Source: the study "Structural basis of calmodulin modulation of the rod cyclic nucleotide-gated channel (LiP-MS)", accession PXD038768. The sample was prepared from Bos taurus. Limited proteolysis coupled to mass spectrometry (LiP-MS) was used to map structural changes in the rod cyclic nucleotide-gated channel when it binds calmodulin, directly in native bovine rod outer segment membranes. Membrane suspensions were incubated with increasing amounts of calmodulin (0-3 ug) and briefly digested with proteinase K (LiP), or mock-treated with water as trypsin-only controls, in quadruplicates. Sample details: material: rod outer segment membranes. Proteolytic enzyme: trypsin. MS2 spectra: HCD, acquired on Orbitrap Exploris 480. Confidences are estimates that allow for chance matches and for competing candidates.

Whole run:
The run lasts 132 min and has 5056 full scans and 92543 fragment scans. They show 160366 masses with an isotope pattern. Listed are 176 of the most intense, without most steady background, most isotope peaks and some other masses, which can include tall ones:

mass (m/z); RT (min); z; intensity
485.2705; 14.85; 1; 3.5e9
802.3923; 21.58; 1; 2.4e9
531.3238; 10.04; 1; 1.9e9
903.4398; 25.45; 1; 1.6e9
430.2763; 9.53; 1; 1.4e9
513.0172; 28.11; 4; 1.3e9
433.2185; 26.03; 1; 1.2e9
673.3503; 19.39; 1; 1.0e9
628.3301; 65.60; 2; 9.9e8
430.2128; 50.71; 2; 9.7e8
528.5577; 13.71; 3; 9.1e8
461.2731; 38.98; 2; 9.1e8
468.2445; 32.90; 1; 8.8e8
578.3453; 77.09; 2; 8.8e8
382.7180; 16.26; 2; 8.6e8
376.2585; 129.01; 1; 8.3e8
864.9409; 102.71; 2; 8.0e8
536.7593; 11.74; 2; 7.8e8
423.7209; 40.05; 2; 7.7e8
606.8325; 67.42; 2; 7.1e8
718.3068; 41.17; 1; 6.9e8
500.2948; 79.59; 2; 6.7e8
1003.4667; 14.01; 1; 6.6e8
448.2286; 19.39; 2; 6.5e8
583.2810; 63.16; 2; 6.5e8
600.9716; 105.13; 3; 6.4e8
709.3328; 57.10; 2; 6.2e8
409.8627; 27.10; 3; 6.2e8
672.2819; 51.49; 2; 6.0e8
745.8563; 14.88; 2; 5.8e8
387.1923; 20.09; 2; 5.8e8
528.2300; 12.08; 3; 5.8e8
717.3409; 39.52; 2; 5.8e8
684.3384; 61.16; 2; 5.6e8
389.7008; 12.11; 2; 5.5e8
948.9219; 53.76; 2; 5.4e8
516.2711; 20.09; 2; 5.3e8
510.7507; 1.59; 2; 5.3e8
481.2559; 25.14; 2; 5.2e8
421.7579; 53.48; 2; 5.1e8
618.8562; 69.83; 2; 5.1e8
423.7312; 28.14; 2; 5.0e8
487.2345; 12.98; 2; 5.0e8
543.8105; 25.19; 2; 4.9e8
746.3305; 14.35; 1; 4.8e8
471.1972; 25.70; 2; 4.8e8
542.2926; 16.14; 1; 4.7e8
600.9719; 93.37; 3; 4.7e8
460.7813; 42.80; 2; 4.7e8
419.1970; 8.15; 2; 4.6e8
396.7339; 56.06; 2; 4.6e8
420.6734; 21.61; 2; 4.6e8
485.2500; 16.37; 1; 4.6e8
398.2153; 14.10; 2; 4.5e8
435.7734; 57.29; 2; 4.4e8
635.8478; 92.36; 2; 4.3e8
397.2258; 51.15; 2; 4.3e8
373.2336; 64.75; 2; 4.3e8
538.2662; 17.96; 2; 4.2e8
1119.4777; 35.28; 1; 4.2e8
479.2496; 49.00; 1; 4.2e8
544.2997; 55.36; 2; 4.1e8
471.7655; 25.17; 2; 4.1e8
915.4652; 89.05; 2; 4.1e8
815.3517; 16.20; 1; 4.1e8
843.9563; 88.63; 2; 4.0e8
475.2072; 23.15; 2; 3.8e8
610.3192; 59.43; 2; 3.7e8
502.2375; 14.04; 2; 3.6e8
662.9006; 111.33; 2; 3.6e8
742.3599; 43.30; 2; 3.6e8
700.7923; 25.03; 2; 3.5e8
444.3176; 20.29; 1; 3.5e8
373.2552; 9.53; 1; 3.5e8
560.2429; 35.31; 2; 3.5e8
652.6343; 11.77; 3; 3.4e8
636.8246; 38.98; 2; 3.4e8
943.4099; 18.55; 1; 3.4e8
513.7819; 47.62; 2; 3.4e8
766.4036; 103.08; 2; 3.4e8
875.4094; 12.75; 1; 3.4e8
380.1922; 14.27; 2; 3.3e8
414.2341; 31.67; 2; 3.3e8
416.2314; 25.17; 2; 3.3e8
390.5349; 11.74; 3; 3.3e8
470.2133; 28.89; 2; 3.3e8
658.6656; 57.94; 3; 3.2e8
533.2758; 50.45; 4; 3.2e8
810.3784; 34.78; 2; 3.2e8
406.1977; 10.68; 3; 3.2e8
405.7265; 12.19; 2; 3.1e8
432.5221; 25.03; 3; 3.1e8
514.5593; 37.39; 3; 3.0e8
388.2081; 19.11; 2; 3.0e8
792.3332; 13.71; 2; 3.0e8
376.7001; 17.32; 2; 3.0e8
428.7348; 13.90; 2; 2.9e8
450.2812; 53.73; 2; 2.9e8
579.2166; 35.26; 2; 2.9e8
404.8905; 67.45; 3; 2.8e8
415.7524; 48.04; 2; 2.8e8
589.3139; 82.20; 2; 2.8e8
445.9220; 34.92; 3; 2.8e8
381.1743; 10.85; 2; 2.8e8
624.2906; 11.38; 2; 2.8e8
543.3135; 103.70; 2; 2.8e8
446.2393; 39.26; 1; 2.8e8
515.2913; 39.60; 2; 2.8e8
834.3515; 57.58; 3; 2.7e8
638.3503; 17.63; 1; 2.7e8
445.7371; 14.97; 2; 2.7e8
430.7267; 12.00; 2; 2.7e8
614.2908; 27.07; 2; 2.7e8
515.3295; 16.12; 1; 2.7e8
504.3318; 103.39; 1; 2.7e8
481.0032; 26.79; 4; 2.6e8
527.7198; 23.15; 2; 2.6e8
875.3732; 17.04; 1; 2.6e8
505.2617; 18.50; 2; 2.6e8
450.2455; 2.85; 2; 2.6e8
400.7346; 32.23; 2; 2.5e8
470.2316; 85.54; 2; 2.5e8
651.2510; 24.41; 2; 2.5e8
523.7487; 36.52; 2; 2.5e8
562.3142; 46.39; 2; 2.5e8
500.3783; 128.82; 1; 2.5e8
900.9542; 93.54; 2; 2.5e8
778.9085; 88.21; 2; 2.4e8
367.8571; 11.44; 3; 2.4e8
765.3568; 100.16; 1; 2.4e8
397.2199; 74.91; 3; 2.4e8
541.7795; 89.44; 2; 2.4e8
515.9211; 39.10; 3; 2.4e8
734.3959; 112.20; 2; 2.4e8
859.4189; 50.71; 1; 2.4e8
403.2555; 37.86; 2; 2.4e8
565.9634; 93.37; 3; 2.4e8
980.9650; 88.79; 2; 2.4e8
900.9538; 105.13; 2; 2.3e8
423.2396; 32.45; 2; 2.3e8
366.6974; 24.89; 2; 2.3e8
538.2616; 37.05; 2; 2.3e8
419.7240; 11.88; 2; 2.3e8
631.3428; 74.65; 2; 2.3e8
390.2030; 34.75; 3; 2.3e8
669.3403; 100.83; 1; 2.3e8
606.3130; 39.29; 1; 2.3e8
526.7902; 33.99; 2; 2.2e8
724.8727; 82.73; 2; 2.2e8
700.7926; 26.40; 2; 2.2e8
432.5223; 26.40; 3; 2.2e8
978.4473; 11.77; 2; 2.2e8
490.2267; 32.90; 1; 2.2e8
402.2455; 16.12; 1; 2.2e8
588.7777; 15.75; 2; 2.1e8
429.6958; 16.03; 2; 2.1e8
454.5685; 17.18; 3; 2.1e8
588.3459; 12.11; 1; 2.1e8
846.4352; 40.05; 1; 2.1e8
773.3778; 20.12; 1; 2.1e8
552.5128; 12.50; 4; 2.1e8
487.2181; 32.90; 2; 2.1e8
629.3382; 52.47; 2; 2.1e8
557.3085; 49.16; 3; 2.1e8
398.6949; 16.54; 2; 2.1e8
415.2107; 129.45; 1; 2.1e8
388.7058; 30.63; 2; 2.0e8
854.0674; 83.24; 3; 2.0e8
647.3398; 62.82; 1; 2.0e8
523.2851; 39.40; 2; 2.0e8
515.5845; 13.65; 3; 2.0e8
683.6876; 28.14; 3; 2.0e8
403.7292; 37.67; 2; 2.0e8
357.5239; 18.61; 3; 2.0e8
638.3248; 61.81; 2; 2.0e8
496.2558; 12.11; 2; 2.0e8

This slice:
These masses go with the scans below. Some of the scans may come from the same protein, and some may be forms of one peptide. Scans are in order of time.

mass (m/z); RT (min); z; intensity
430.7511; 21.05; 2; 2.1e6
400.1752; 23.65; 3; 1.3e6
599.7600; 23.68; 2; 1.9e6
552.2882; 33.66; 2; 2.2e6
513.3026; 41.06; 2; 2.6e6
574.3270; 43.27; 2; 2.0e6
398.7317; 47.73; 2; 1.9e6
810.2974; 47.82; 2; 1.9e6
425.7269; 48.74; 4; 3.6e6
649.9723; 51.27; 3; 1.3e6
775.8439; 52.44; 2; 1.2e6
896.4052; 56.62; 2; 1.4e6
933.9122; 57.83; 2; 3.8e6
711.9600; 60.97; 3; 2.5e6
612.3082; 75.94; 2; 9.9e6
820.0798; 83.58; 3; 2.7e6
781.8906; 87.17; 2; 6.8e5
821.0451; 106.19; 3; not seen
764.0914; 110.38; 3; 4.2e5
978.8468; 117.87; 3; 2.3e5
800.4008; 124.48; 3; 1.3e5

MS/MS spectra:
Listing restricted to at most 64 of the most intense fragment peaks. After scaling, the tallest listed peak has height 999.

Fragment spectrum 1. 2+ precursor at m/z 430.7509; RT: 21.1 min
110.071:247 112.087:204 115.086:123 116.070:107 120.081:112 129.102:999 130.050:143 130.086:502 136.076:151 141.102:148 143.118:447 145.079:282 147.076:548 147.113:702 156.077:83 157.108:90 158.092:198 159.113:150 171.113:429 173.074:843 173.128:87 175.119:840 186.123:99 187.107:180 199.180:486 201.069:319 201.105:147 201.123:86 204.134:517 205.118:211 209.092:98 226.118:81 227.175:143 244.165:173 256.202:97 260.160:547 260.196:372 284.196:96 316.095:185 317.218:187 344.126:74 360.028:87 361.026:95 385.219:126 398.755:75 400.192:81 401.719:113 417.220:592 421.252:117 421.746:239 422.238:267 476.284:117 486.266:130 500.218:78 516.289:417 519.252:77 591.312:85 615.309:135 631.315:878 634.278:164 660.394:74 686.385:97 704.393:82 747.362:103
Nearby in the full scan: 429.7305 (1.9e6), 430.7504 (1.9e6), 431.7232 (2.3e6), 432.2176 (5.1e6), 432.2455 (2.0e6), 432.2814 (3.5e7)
Proposed sequence: RIDTISR, fairly high, 90%
Protein: Glycine receptor alpha 2 (GLRA2, G5E5K0)
Peak identities: 112.087: imm. R-NH3; 157.108: y1-H2O; 158.092: y1-NH3; 175.119: y1; 385.219: b3; 421.746: prec-H2O++; 422.238: prec-NH3++; 476.284: y4; 486.266: b4; 591.312: y5; 686.385: b6; 704.393: y6

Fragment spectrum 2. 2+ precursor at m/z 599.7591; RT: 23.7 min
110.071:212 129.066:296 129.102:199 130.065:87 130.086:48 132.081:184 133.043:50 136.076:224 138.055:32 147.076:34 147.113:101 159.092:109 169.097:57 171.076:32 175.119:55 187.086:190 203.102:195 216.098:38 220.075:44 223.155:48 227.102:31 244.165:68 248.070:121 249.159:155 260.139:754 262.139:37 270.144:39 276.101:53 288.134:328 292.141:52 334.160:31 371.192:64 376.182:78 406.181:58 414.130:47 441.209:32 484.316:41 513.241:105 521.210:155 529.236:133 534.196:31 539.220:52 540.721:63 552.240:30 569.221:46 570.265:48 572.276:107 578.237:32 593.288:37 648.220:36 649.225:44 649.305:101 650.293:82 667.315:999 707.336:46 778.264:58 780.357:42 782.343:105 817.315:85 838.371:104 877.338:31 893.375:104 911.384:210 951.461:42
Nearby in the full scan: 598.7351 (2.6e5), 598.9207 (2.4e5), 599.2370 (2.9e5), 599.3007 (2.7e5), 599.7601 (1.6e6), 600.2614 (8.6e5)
Proposed sequence: TWEDPGHNDK, high, 99%
Protein: Inorganic pyrophosphatase (PPA1, P37980)
Peak identities: 110.071: imm. H; 129.102: y1-H2O; 130.086: y1-NH3; 147.113: y1; 159.092: imm. W; 260.139: a2; 262.139: y2; 288.134: b2; 292.141: int. PGH; 334.160: y6++; 376.182: y3; 406.181: int. PGHN; 513.241: y4; 521.210: int. PGHND; 540.721: y9-NH3++; 570.265: y5; 649.305: y6-H2O; 650.293: y6-NH3; 667.315: y6; 782.343: y7; 893.375: y8-H2O; 911.384: y8

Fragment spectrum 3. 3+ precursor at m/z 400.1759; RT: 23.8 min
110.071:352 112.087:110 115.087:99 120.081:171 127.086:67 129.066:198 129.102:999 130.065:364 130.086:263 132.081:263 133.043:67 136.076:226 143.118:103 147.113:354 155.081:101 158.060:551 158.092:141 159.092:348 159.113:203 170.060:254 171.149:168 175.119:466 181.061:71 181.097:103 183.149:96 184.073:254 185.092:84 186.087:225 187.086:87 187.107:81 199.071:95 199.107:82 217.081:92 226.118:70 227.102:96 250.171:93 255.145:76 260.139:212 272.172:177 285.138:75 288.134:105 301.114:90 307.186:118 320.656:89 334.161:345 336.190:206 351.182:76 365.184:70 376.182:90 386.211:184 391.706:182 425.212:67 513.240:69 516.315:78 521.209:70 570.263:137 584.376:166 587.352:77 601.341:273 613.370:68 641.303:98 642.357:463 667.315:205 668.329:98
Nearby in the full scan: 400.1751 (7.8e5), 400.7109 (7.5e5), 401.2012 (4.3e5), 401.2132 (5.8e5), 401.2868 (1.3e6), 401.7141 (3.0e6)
Same neutral mass as scan 2, in a different charge state and at about the same time. Shared peaks include scan 2's b2, y1, y3, y4, y5, y6 and y6++.
Proposed sequence: TWEDPGHNDK, high, 99%
Protein: Inorganic pyrophosphatase (PPA1, P37980)
Peak identities: 110.071: imm. H; 129.102: y1-H2O; 130.086: y1-NH3; 147.113: y1; 159.092: imm. W; 260.139: a2; 288.134: b2; 334.161: y6++; 376.182: y3; 513.240: y4; 521.209: int. PGHND; 570.263: y5; 667.315: y6

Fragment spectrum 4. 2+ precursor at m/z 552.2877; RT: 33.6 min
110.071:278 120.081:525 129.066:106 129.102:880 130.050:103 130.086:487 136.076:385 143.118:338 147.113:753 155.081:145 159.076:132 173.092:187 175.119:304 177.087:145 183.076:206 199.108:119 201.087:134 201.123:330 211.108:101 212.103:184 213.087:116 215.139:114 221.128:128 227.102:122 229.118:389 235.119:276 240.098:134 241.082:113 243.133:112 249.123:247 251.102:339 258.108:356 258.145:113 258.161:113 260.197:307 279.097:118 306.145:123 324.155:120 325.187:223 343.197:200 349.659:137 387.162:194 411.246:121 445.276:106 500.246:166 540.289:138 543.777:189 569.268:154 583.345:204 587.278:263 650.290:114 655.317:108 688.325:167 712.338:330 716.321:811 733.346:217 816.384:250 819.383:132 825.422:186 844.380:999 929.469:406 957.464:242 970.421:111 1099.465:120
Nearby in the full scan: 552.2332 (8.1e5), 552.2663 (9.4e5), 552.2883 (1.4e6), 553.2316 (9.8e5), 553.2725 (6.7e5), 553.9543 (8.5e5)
Proposed sequence: RDDLSEQLK, fairly high, 95%
Protein: Potassium voltage-gated channel subfamily V member 2 (KCNV2, E1BII8)
Peak identities: 129.102: y1-H2O; 130.086: y1-NH3; 147.113: y1; 260.197: y2; 349.659: b6-H2O++; 387.162: b3; 500.246: b4; 543.777: prec-NH3++; 569.268: b5-H2O; 587.278: b5; 688.325: a6; 716.321: b6; 816.384: a7; 844.380: b7; 929.469: a8; 957.464: b8

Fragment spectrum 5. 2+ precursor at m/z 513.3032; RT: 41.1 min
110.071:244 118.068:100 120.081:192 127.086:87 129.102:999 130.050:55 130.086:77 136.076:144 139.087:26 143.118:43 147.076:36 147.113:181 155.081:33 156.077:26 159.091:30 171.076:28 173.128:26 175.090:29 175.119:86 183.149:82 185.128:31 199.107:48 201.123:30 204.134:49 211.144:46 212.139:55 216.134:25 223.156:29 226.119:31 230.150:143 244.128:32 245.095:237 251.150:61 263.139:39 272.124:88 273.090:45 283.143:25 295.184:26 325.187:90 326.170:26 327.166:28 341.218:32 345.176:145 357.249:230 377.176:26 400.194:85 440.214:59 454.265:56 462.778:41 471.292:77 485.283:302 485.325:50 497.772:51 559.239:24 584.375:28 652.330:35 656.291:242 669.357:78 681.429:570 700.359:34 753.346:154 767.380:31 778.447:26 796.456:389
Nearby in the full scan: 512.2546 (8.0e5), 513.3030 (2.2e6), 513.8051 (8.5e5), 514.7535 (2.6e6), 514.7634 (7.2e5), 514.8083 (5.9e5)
Proposed sequence: TKDPLNPIK, high, 99%
Protein: Inorganic pyrophosphatase (PPA1, P37980)
Peak identities: 129.102: y1-H2O; 130.086: y1-NH3; 147.113: y1; 212.139: b2-H2O; 230.150: b2; 325.187: int. PLN; 326.170: int. DPL; 327.166: b3-H2O; 341.218: y6++; 345.176: b3; 357.249: y3; 440.214: int. DPLN; 454.265: y4-NH3; 462.778: y8++; 471.292: y4; 584.375: y5; 652.330: b6-NH3; 669.357: b6; 681.429: y6; 778.447: y7-H2O; 796.456: y7

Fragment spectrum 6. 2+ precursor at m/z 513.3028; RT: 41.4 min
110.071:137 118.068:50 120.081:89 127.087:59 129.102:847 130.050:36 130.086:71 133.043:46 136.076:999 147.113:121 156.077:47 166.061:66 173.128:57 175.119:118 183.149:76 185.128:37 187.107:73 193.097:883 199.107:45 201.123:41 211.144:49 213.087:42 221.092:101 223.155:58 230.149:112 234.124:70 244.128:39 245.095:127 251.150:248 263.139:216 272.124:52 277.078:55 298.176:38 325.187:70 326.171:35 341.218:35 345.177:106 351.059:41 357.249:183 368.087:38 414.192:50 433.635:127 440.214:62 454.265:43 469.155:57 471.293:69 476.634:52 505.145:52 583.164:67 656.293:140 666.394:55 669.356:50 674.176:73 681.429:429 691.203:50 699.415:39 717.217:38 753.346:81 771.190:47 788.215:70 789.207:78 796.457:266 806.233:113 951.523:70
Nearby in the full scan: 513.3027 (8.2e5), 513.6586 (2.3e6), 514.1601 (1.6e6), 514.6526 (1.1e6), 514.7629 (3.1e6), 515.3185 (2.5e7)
Same precursor as scan 5 and at about the same time. Shared peaks include scan 5's b3, b6, y1, y3, y4, y6, y6++ and y7.
Proposed sequence: TKDPLNPIK, high, 98%
Protein: Inorganic pyrophosphatase (PPA1, P37980)
Peak identities: 129.102: y1-H2O; 130.086: y1-NH3; 147.113: y1; 230.149: b2; 341.218: y6++; 345.177: b3; 357.249: y3; 454.265: y4-NH3; 471.293: y4; 669.356: b6; 681.429: y6; 796.457: y7

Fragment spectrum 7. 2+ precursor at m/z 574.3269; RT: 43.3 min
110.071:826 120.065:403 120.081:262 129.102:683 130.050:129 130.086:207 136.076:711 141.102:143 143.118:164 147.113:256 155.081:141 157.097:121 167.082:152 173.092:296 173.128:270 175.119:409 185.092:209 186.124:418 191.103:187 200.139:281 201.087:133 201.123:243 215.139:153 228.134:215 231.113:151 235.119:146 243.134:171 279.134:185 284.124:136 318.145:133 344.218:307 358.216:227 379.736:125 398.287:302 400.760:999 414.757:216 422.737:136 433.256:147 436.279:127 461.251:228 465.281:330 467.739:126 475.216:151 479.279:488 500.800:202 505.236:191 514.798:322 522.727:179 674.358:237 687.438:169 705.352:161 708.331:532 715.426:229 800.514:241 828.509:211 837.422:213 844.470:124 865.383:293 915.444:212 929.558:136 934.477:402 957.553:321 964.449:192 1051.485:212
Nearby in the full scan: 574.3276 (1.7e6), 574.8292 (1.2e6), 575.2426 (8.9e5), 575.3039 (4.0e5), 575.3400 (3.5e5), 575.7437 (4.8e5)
Proposed sequence: RLKPGYLEAT, high, 98%
Protein: Inorganic pyrophosphatase (PPA1, P37980)
Peak identities: 120.065: y1; 136.076: imm. Y; 173.092: y2-H2O; 191.103: y2; 318.145: int. PGY; 358.216: b6++; 398.287: b3; 414.757: b7++; 479.279: b8++; 514.798: b9++; 715.426: b6; 800.514: a7; 828.509: b7; 929.558: a8; 957.553: b8

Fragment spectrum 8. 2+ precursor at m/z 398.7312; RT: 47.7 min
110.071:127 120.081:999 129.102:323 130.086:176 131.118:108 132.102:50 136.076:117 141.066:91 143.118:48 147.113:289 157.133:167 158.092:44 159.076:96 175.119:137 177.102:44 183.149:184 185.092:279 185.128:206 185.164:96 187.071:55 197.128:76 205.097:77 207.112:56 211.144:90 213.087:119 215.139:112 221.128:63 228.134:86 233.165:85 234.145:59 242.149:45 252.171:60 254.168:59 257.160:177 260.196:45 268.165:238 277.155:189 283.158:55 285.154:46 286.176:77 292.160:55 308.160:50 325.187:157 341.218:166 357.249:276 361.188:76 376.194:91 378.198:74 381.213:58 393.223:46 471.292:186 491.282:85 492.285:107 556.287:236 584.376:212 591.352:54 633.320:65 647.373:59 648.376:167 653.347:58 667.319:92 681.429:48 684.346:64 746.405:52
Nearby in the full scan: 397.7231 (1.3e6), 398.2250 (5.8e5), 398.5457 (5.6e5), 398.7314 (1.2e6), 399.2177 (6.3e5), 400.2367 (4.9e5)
Against scan 6, this peptide measures about 229.14 Da lighter. Recurring here: scan 6's y1, y3, y4, y6 and y6++.
Proposed sequence: DPLNPIK, high, 99%
Protein: Inorganic pyrophosphatase (PPA1, P37980)
Peak identities: 129.102: y1-H2O; 130.086: y1-NH3; 147.113: y1; 185.092: a2; 213.087: b2; 260.196: y2; 308.160: b3-H2O; 325.187: int. PLN; 341.218: y6++; 357.249: y3; 471.292: y4; 584.376: y5; 633.320: b6-NH3; 681.429: y6

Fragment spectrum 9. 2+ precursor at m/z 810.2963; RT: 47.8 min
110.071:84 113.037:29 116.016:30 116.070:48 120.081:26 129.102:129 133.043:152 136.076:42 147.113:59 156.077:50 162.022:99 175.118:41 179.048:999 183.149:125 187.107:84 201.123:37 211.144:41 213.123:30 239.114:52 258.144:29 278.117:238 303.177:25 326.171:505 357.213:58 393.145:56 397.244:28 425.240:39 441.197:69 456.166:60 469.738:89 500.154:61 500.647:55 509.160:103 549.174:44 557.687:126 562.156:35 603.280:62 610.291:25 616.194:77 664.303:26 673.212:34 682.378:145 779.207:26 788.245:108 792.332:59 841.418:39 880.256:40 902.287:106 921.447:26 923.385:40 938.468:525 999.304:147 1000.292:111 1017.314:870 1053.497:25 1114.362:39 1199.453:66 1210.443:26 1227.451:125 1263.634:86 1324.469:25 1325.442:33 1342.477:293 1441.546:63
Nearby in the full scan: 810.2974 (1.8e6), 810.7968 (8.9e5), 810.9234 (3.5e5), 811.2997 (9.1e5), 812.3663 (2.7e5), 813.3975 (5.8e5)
Proposed sequence: HTGC[Carbamidomethyl]C[Carbamidomethyl]GDNDPIDVC[Carbamidomethyl], high, 99%
Protein: Inorganic pyrophosphatase (PPA1, P37980)
Peak identities: 110.071: imm. H; 133.043: imm. C(cam); 179.048: y1; 183.149: int. PI-CO; 211.144: int. PI; 239.114: b2; 278.117: y2; 326.171: int. DPI; 393.145: y3; 425.240: int. PIDV; 441.197: int. DPID; 456.166: b4; 500.154: b9-H2O++; 500.647: b9-NH3++; 509.160: b9++; 549.174: b10-NH3++; 557.687: b10++; 603.280: y5; 616.194: b5; 673.212: b6; 788.245: b7; 902.287: b8; 999.304: b9-H2O; 1000.292: b9-NH3; 1017.314: b9; 1114.362: b10; 1199.453: a11; 1227.451: b11; 1324.469: y11; 1325.442: b12-NH3; 1342.477: b12; 1441.546: b13

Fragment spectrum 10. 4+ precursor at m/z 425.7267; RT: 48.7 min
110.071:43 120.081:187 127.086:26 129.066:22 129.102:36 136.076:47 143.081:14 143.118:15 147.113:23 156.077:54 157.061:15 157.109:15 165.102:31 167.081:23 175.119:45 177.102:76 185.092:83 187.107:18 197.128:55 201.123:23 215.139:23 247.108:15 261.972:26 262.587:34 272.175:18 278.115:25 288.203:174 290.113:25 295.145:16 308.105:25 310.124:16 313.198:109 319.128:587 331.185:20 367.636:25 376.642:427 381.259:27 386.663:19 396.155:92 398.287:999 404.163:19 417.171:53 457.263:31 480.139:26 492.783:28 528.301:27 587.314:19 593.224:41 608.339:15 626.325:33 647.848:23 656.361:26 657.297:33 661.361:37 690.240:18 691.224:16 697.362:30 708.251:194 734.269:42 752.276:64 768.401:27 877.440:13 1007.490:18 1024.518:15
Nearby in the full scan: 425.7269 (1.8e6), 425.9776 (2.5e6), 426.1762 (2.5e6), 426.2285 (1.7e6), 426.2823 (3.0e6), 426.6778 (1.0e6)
Proposed sequence: no reliable match

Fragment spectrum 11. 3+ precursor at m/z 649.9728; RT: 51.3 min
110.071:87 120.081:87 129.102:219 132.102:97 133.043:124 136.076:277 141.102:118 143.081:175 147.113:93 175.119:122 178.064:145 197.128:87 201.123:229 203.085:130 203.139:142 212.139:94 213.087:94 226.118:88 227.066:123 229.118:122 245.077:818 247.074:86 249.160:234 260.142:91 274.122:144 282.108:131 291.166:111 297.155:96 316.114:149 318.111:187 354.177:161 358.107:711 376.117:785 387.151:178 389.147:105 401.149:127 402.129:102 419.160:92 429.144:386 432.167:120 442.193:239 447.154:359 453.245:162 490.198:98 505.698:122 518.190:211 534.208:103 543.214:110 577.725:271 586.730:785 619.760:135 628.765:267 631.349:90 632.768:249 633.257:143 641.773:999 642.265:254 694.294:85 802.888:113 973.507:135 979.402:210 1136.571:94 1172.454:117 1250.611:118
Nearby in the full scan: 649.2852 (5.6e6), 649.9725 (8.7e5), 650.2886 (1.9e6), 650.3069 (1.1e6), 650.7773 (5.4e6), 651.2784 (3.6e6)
Proposed sequence: VEDPDAANYNDINDVKR, fairly high, 90%
Protein: Inorganic pyrophosphatase (PPA1, P37980)
Peak identities: 136.076: imm. Y; 175.119: y1; 201.123: a2; 229.118: b2; 631.349: y5; 802.888: y14++; 973.507: y8; 1136.571: y9; 1250.611: y10

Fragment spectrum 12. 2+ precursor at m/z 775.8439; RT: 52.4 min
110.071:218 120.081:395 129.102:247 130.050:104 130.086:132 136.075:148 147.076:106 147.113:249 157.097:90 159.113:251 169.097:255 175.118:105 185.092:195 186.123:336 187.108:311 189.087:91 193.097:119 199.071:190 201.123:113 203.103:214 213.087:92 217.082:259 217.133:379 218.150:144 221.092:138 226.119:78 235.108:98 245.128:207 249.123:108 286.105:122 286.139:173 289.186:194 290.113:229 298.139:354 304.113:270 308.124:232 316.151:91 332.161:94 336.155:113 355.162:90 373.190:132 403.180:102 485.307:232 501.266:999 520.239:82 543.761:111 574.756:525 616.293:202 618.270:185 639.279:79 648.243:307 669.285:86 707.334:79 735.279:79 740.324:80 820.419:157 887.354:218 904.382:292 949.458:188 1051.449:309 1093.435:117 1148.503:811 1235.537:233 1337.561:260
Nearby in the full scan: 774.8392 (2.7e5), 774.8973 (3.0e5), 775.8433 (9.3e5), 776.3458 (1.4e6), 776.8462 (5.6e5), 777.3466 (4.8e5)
Proposed sequence: VSESPFQC[Carbamidomethyl]DPDAAK, high, 99%
Protein: Inorganic pyrophosphatase (PPA1, P37980)
Peak identities: 120.081: imm. F; 129.102: y1-H2O; 130.086: y1-NH3; 147.113: y1; 157.097: int. SP-CO; 159.113: a2; 169.097: b2-H2O; 185.092: int. SP; 187.108: b2; 189.087: int. SE-CO; 199.071: int. SE-H2O; 201.123: y2-NH3; 213.087: int. DP; 217.082: int. SE; 217.133: int. PF-CO; 218.150: y2; 245.128: int. PF; 286.105: int. SES-H2O; 289.186: y3; 298.139: b3-H2O; 304.113: int. SES; 316.151: b3; 332.161: int. SPF; 355.162: int. PDAA; 373.190: int. PFQ; 403.180: b4; 501.266: y5; 574.756: y10++; 616.293: y6; 618.270: y11++; 648.243: int. PFQC[Carbamidomethyl]D; 887.354: y8-NH3; 904.382: y8; 1051.449: y9; 1148.503: y10; 1235.537: y11

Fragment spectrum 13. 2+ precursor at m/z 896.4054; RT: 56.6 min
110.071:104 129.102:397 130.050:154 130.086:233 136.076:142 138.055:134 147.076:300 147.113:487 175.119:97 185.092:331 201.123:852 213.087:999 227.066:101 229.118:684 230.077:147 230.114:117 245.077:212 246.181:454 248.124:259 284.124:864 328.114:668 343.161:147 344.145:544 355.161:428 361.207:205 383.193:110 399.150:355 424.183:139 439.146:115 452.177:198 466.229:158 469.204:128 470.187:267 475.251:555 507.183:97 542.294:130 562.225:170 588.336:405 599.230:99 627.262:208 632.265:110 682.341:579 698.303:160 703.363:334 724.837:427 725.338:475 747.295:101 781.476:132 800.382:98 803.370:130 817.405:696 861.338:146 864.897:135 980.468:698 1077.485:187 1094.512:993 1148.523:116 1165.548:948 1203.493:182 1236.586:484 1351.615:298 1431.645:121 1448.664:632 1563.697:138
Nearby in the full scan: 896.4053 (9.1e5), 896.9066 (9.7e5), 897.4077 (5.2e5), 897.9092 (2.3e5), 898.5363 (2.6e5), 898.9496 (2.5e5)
Compared with scan 11, the neutral mass is about 156.10 Da lighter. Recurring here: scan 11's b2. Moved by the same mass, divided by the ion's charge: scan 11's y5 to 475.251 (y4 here), y8 to 817.405 (y7 here), y9 to 980.468 (y8 here), y10 to 1094.512 (y9 here), y14++ to 724.837 (y13++ here).
Proposed sequence: VEDPDAANYNDINDVK, high, 99%
Protein: Inorganic pyrophosphatase (PPA1, P37980)
Peak identities: 129.102: y1-H2O; 130.086: y1-NH3; 136.076: imm. Y; 147.113: y1; 185.092: int. DP-CO; 201.123: a2; 213.087: int. DP; 227.066: int. ED-H2O; 229.118: b2; 230.077: int. ND; 245.077: int. ED; 246.181: y2; 284.124: int. PDA; 328.114: int. DPD; 343.161: int. NDI; 344.145: b3; 355.161: int. PDAA; 361.207: y3; 399.150: int. DPDA; 469.204: int. PDAAN; 475.251: y4; 507.183: int. NYND; 588.336: y5; 627.262: b6; 632.265: int. PDAANY; 698.303: b7; 703.363: y6; 724.837: y13++; 725.338: y13++ iso1; 800.382: y7-NH3; 817.405: y7; 980.468: y8; 1077.485: y9-NH3; 1094.512: y9; 1148.523: y10-NH3; 1165.548: y10; 1236.586: y11; 1351.615: y12; 1431.645: y13-NH3; 1448.664: y13; 1563.697: y14

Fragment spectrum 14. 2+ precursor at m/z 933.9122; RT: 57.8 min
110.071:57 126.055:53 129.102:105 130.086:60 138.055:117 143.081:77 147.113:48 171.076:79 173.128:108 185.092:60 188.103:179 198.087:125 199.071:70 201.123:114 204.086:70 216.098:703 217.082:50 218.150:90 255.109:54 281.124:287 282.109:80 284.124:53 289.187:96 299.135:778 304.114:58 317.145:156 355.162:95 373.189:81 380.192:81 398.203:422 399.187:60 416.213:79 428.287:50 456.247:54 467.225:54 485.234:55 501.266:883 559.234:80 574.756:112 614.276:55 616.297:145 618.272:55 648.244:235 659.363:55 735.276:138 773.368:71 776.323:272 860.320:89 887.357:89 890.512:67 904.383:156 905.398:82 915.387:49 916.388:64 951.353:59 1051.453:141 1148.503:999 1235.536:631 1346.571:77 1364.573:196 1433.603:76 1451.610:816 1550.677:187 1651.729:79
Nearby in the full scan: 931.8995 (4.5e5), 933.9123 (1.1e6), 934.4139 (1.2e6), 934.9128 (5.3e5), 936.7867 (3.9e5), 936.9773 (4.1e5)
Compared with scan 12, the neutral mass is about 316.14 Da heavier. Shared peaks include scan 12's y5, y6, y8, y9, y10, y10++, y11 and y11++.
Proposed sequence: NTTVSESPFQC[Carbamidomethyl]DPDAAK, high, 99%
Protein: Inorganic pyrophosphatase (PPA1, P37980)
Peak identities: 129.102: y1-H2O; 130.086: y1-NH3; 143.081: int. AA; 147.113: y1; 185.092: int. SP; 188.103: a2; 198.087: b2-H2O; 199.071: b2-NH3; 201.123: y2-NH3; 216.098: b2; 217.082: int. SE; 218.150: y2; 284.124: int. PDA; 289.187: y3; 299.135: b3-H2O; 304.114: int. SES; 317.145: b3; 355.162: int. PDAA; 373.189: int. PFQ; 398.203: b4-H2O; 399.187: b4-NH3; 416.213: b4; 485.234: b5-H2O; 501.266: y5; 574.756: y10++; 614.276: b6-H2O; 616.297: y6; 618.272: y11++; 648.244: int. PFQC[Carbamidomethyl]D; 776.323: y7; 887.357: y8-NH3; 904.383: y8; 1051.453: y9; 1148.503: y10; 1235.536: y11; 1346.571: y12-H2O; 1364.573: y12; 1433.603: y13-H2O; 1451.610: y13; 1550.677: y14; 1651.729: y15

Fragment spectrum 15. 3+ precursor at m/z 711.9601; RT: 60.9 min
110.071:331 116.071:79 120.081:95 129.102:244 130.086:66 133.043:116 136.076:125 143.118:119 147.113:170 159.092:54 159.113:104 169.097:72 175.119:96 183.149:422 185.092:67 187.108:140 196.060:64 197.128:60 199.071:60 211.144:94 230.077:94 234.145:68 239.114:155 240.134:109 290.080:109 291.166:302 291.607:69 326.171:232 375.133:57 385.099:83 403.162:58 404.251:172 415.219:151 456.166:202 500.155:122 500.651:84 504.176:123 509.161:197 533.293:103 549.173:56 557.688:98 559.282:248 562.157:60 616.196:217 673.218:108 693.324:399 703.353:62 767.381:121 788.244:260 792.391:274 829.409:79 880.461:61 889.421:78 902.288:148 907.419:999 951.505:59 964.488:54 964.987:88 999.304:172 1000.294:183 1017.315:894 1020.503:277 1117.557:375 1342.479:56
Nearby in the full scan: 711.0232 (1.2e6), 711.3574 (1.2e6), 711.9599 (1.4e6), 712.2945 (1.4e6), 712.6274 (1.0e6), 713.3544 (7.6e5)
Compared with scan 9, this peptide measures about 514.28 Da heavier. Recurring here: scan 9's b5, b6, b7, b8, b9, b9++, b10++ and b12. Moved by the same mass: scan 9's y1 to 693.324 (y6 here), y2 to 792.391 (y7 here), y3 to 907.419 (y8 here), y5 to 1117.557 (y10 here).
Proposed sequence: HTGC[Carbamidomethyl]C[Carbamidomethyl]GDNDPIDVC[Carbamidomethyl]EIGSK, high, 99%
Protein: Inorganic pyrophosphatase (PPA1, P37980)
Peak identities: 110.071: imm. H; 129.102: y1-H2O; 130.086: y1-NH3; 133.043: imm. C(cam); 147.113: y1; 183.149: int. PI-CO; 211.144: int. PI; 230.077: int. DN; 234.145: y2; 239.114: b2; 290.080: int. C[Carbamidomethyl]E; 291.166: y3; 326.171: int. DPI; 375.133: int. DVC[Carbamidomethyl]; 403.162: int. C[Carbamidomethyl]EI; 404.251: y4; 456.166: b4; 500.155: b9-H2O++; 500.651: b9-NH3++; 504.176: int. DVC[Carbamidomethyl]E; 509.161: b9++; 533.293: y5; 549.173: b10-NH3++; 557.688: b10++; 559.282: y10++; 616.196: b5; 673.218: b6; 693.324: y6; 788.244: b7; 792.391: y7; 902.288: b8; 907.419: y8; 999.304: b9-H2O; 1000.294: b9-NH3; 1017.315: b9; 1020.503: y9; 1117.557: y10; 1342.479: b12

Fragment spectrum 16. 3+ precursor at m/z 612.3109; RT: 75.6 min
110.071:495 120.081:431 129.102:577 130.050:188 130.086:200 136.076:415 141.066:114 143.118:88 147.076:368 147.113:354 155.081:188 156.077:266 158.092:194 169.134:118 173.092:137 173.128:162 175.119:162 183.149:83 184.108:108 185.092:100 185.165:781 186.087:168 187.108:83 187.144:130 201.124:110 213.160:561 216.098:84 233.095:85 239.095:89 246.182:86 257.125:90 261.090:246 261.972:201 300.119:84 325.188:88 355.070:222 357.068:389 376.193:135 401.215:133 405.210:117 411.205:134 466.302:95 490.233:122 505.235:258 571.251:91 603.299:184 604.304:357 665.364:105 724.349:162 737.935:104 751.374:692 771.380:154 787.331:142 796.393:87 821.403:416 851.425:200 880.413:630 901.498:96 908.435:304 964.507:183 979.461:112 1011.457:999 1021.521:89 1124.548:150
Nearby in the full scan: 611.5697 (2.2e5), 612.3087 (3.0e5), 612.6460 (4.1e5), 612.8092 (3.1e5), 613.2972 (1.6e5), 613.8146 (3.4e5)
Proposed sequence: SGKQPSQTLSPSDFLDK, fairly high, 90%
Protein: Glycine receptor alpha 2 (GLRA2, G5E5K0)
Peak identities: 120.081: imm. F; 129.102: y1-H2O; 130.086: y1-NH3; 147.113: y1; 401.215: b4; 411.205: y7++; 724.349: y6; 796.393: b8-H2O; 821.403: y7; 908.435: y8; 1021.521: y9
Apparently also in the isolation window: VLMEFVENSR, charge 2, m/z 612.31; its peaks: 175.119: y1; 213.160: b2; 376.193: y3; 505.235: y4; 604.304: y5; 751.374: y6; 880.413: y7; 1011.457: y8

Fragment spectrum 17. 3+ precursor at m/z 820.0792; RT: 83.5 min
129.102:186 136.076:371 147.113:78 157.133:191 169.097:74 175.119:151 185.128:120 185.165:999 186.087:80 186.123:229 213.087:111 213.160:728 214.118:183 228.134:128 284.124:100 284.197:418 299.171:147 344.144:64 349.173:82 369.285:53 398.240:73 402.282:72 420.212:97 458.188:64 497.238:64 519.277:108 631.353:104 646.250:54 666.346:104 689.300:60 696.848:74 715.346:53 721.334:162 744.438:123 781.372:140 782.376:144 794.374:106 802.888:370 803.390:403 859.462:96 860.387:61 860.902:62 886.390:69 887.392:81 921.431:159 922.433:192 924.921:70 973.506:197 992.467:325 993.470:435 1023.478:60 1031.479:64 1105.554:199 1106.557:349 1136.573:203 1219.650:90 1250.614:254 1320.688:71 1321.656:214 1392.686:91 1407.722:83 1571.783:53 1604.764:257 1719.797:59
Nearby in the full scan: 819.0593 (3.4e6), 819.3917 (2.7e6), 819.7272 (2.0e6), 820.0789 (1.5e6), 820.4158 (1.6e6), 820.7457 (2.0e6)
Compared with scan 11, this peptide measures about 510.32 Da heavier. Recurring here: that scan's y1, y5, y8, y9, y10 and y14++.
Proposed sequence: VIAINVEDPDAANYNDINDVKR, high, 99%
Protein: Inorganic pyrophosphatase (PPA1, P37980)
Peak identities: 136.076: imm. Y; 157.133: int. IA-CO; 175.119: y1; 185.128: int. IA; 185.165: a2; 186.087: int. AN; 186.123: int. NV-CO; 213.087: int. DP; 213.160: b2; 214.118: int. NV; 228.134: int. IN; 284.124: int. PDA; 284.197: b3; 299.171: int. AIN; 344.144: int. VED; 398.240: int. AINV; 402.282: y3; 458.188: int. NVED; 631.353: y5; 696.848: y12++; 744.438: y6; 794.374: y14-NH3++; 802.888: y14++; 803.390: y14++ iso1; 859.462: y7; 924.921: y16++; 973.506: y8; 1031.479: y18++; 1136.573: y9; 1250.614: y10; 1321.656: y11; 1392.686: y12; 1604.764: y14; 1719.797: y15

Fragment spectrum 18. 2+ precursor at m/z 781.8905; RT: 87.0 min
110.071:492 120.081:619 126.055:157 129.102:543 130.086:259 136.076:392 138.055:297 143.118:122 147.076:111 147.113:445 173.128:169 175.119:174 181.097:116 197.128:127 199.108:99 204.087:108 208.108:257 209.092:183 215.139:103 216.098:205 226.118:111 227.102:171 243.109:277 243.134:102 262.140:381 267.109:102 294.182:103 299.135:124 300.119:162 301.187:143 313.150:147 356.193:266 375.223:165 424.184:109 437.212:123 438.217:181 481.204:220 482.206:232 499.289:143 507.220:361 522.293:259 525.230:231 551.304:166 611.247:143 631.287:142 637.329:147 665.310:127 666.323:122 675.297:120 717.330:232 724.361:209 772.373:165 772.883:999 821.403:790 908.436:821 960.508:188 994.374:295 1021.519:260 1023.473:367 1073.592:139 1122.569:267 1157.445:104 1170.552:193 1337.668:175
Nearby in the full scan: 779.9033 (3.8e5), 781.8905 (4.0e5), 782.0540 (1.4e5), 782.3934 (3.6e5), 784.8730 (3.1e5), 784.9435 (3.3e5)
Relative to scan 16, the neutral mass is about 272.14 Da lighter. Recurring here: scan 16's y1, y7, y8 and y9.
Proposed sequence: QPSQTLSPSDFLDK, high, 99%
Protein: Glycine receptor alpha 2 (GLRA2, G5E5K0)
Peak identities: 120.081: imm. F; 129.102: y1-H2O; 130.086: y1-NH3; 147.113: y1; 197.128: int. TL-H2O; 208.108: b2-H2O; 209.092: b2-NH3; 215.139: int. TL; 216.098: int. SQ; 226.118: b2; 262.140: y2; 300.119: int. PSD; 313.150: b3; 375.223: y3; 424.184: b4-NH3; 522.293: y4; 525.230: b5-NH3; 675.297: int. PSDFLD; 772.883: prec-H2O++; 821.403: y7; 908.436: y8; 1021.519: y9; 1023.473: b10-H2O; 1122.569: y10; 1170.552: b11-H2O; 1337.668: y12

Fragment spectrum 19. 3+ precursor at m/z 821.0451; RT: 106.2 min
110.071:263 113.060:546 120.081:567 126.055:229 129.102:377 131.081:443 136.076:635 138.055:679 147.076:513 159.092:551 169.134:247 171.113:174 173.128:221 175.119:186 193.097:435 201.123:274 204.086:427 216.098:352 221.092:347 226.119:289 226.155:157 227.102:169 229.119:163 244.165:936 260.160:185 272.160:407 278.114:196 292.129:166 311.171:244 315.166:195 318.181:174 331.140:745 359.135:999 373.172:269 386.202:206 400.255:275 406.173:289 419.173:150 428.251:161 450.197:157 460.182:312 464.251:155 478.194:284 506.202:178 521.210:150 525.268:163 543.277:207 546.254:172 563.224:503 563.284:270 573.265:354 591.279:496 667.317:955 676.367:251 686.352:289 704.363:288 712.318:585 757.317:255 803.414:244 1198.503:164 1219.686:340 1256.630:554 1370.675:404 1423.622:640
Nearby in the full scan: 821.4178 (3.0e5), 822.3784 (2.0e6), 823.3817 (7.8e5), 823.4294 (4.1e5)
Proposed sequence: GYIWNYGAIPQTWEDPGHNDK, low, 60%
Protein: Inorganic pyrophosphatase (PPA1, P37980), if the peptide is right
Peak identities: 110.071: imm. H; 129.102: y1-H2O; 136.076: imm. Y; 159.092: imm. W; 193.097: a2; 221.092: b2; 292.129: int. YGA; 406.173: int. NYGA; 521.210: int. PGHND; 667.317: y6; 712.318: y12++; 757.317: int. PQTWED; 1198.503: y10; 1423.622: y12

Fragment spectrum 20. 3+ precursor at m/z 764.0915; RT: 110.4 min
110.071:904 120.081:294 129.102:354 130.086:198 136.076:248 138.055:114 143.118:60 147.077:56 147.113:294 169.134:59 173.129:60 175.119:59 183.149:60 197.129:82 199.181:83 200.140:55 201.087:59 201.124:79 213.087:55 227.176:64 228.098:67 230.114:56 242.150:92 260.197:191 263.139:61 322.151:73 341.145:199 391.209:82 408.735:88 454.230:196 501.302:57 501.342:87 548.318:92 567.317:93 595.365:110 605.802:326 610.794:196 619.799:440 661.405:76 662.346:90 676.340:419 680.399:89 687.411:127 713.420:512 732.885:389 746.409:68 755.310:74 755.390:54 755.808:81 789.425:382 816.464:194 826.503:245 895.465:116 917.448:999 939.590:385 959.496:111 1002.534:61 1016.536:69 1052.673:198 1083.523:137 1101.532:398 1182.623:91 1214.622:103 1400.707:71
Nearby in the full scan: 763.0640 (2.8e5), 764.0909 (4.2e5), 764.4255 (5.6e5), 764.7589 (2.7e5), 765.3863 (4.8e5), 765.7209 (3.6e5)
Proposed sequence: SFRPNLSDPSHLLLPDQIIK, high, 99%
Protein: Oxidation resistance protein 1 (OXR1, A5PKL1)
Peak identities: 110.071: imm. H; 120.081: imm. F; 129.102: y1-H2O; 130.086: y1-NH3; 147.113: y1; 173.129: int. LS-CO; 199.181: int. LL-CO; 201.124: int. LS; 213.087: int. DP; 227.176: int. LL; 242.150: int. QI; 260.197: y2; 322.151: int. PSH; 341.145: int. PDQ; 391.209: b3; 454.230: int. LPDQ; 501.342: y4; 548.318: int. PSHLL; 567.317: int. PDQII; 595.365: y10++; 610.794: b11-H2O++; 619.799: b11++; 661.405: int. PSHLLL; 676.340: b12++; 687.411: y12++; 713.420: y6; 732.885: b13++; 789.425: b14++; 826.503: y7; 895.465: b16++; 917.448: b8; 939.590: y8; 959.496: b17++; 1052.673: y9; 1083.523: b10-H2O; 1101.532: b10

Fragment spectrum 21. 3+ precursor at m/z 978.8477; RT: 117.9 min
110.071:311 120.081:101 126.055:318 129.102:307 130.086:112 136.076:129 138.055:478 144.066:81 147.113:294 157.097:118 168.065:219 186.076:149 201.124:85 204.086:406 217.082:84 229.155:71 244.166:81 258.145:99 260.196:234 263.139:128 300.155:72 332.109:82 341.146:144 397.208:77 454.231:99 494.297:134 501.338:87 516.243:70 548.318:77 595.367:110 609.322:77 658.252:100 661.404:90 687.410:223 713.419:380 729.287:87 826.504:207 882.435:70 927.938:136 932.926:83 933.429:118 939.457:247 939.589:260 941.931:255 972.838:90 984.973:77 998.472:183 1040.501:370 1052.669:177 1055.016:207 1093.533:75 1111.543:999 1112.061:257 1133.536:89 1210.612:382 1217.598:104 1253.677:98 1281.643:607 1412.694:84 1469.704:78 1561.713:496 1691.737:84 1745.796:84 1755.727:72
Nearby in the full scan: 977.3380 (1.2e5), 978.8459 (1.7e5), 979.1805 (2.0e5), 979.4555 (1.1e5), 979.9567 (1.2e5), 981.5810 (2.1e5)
Relative to scan 20, the neutral mass is about 644.27 Da heavier. Recurring here: that scan's y2, y4, y6, y7, y8, y9, y10++ and y12++. Moved by the same mass, divided by the ion's charge: that scan's b8 to 1561.713 (b14 here), b10 to 1745.796 (b16 here), b11++ to 941.931 (b17++ here), b12++ to 998.472 (b18++ here), b13++ to 1055.016 (b19++ here).
Proposed sequence: ADLESESFRPNLSDPSHLLLPDQIIK, fairly high, 90%
Protein: Oxidation resistance protein 1 (OXR1, A5PKL1)
Peak identities: 110.071: imm. H; 120.081: imm. F; 129.102: y1-H2O; 130.086: y1-NH3; 147.113: y1; 201.124: int. LS; 217.082: int. ES; 260.196: y2; 300.155: b3; 341.146: int. PDQ; 454.231: int. LPDQ; 501.338: y4; 548.318: int. PSHLL; 595.367: y10++; 661.404: int. PSHLLL; 687.410: y12++; 713.419: y6; 826.504: y7; 932.926: b17-H2O++; 933.429: b17-H2O++ iso1; 939.589: y8; 941.931: b17++; 972.838: prec-H2O+++; 998.472: b18++; 1052.669: y9; 1055.016: b19++; 1217.598: b22++; 1253.677: y22++; 1561.713: b14; 1745.796: b16

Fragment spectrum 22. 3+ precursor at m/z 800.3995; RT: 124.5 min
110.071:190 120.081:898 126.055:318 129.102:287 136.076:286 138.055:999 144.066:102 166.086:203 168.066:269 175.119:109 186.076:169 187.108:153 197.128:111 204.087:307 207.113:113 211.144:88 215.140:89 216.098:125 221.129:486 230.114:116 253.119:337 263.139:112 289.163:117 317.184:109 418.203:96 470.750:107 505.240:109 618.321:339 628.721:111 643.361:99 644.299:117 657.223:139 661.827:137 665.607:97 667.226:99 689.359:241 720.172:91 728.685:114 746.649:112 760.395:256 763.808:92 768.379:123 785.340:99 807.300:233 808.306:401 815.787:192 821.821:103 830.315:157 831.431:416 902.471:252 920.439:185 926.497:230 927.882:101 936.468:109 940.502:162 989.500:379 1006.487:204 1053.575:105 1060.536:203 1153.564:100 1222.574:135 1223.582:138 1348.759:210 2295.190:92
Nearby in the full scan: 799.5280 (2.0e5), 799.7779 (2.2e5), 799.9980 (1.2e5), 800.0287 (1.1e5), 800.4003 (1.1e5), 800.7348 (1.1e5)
Proposed sequence: KNFESLSEAFSVASAAAALSENR, high, 99%
Protein: Dolichyl-diphosphooligosaccharide--protein glycosyltransferase subunit 2 (RPN2, Q3SZI6)
Peak identities: 120.081: imm. F; 175.119: y1; 230.114: int. ASA; 253.119: y4++; 289.163: y2; 418.203: y3; 505.240: y4; 618.321: y5; 661.827: b12-NH3++; 689.359: y6; 760.395: y7; 831.431: y8; 902.471: y9; 989.500: y10; 1006.487: b9; 1060.536: y11; 1153.564: b10; 1222.574: b11-H2O; 1223.582: b11-H2O iso1

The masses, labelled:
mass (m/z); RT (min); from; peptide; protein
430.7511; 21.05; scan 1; RIDTISR; GLRA2
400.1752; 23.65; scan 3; TWEDPGHNDK; PPA1
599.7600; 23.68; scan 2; TWEDPGHNDK; PPA1
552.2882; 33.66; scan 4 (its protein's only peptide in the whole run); RDDLSEQLK; KCNV2 (rests on one peptide)
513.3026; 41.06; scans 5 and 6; TKDPLNPIK; PPA1
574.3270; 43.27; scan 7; RLKPGYLEAT; PPA1
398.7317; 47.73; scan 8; DPLNPIK; PPA1
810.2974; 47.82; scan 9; HTGC[Carbamidomethyl]C[Carbamidomethyl]GDNDPIDVC[Carbamidomethyl]; PPA1
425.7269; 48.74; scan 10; unknown; -
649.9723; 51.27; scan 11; VEDPDAANYNDINDVKR; PPA1
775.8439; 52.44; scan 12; VSESPFQC[Carbamidomethyl]DPDAAK; PPA1
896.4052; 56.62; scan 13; VEDPDAANYNDINDVK; PPA1
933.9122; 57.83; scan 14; NTTVSESPFQC[Carbamidomethyl]DPDAAK; PPA1
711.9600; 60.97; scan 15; HTGC[Carbamidomethyl]C[Carbamidomethyl]GDNDPIDVC[Carbamidomethyl]EIGSK; PPA1
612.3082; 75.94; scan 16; SGKQPSQTLSPSDFLDK; GLRA2
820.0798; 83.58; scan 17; VIAINVEDPDAANYNDINDVKR; PPA1
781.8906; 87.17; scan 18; QPSQTLSPSDFLDK; GLRA2
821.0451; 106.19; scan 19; GYIWNYGAIPQTWEDPGHNDK (uncertain); PPA1, if the peptide is right
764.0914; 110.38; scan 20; SFRPNLSDPSHLLLPDQIIK; OXR1
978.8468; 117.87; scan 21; ADLESESFRPNLSDPSHLLLPDQIIK; OXR1
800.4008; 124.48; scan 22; KNFESLSEAFSVASAAAALSENR; RPN2

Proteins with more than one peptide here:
- Scans 1, 16 and 18: 3 peptides of Glycine receptor alpha 2 (GLRA2, G5E5K0). These scans cover residues 34-50 and 417-423 of its 452 residues.
- Scans 2, 3, 5, 6, 7, 8, 9, 11, 12, 13, 14, 15 and 17: 11 peptides of Inorganic pyrophosphatase (PPA1, P37980). These scans cover residues 62-70, 100-128, 156-186 and 244-260 of its 289 residues. Scan 19 may belong here too.
- Scans 20 and 21: 2 peptides of Oxidation resistance protein 1 (OXR1, A5PKL1). These scans cover residues 695-720 of its 872 residues.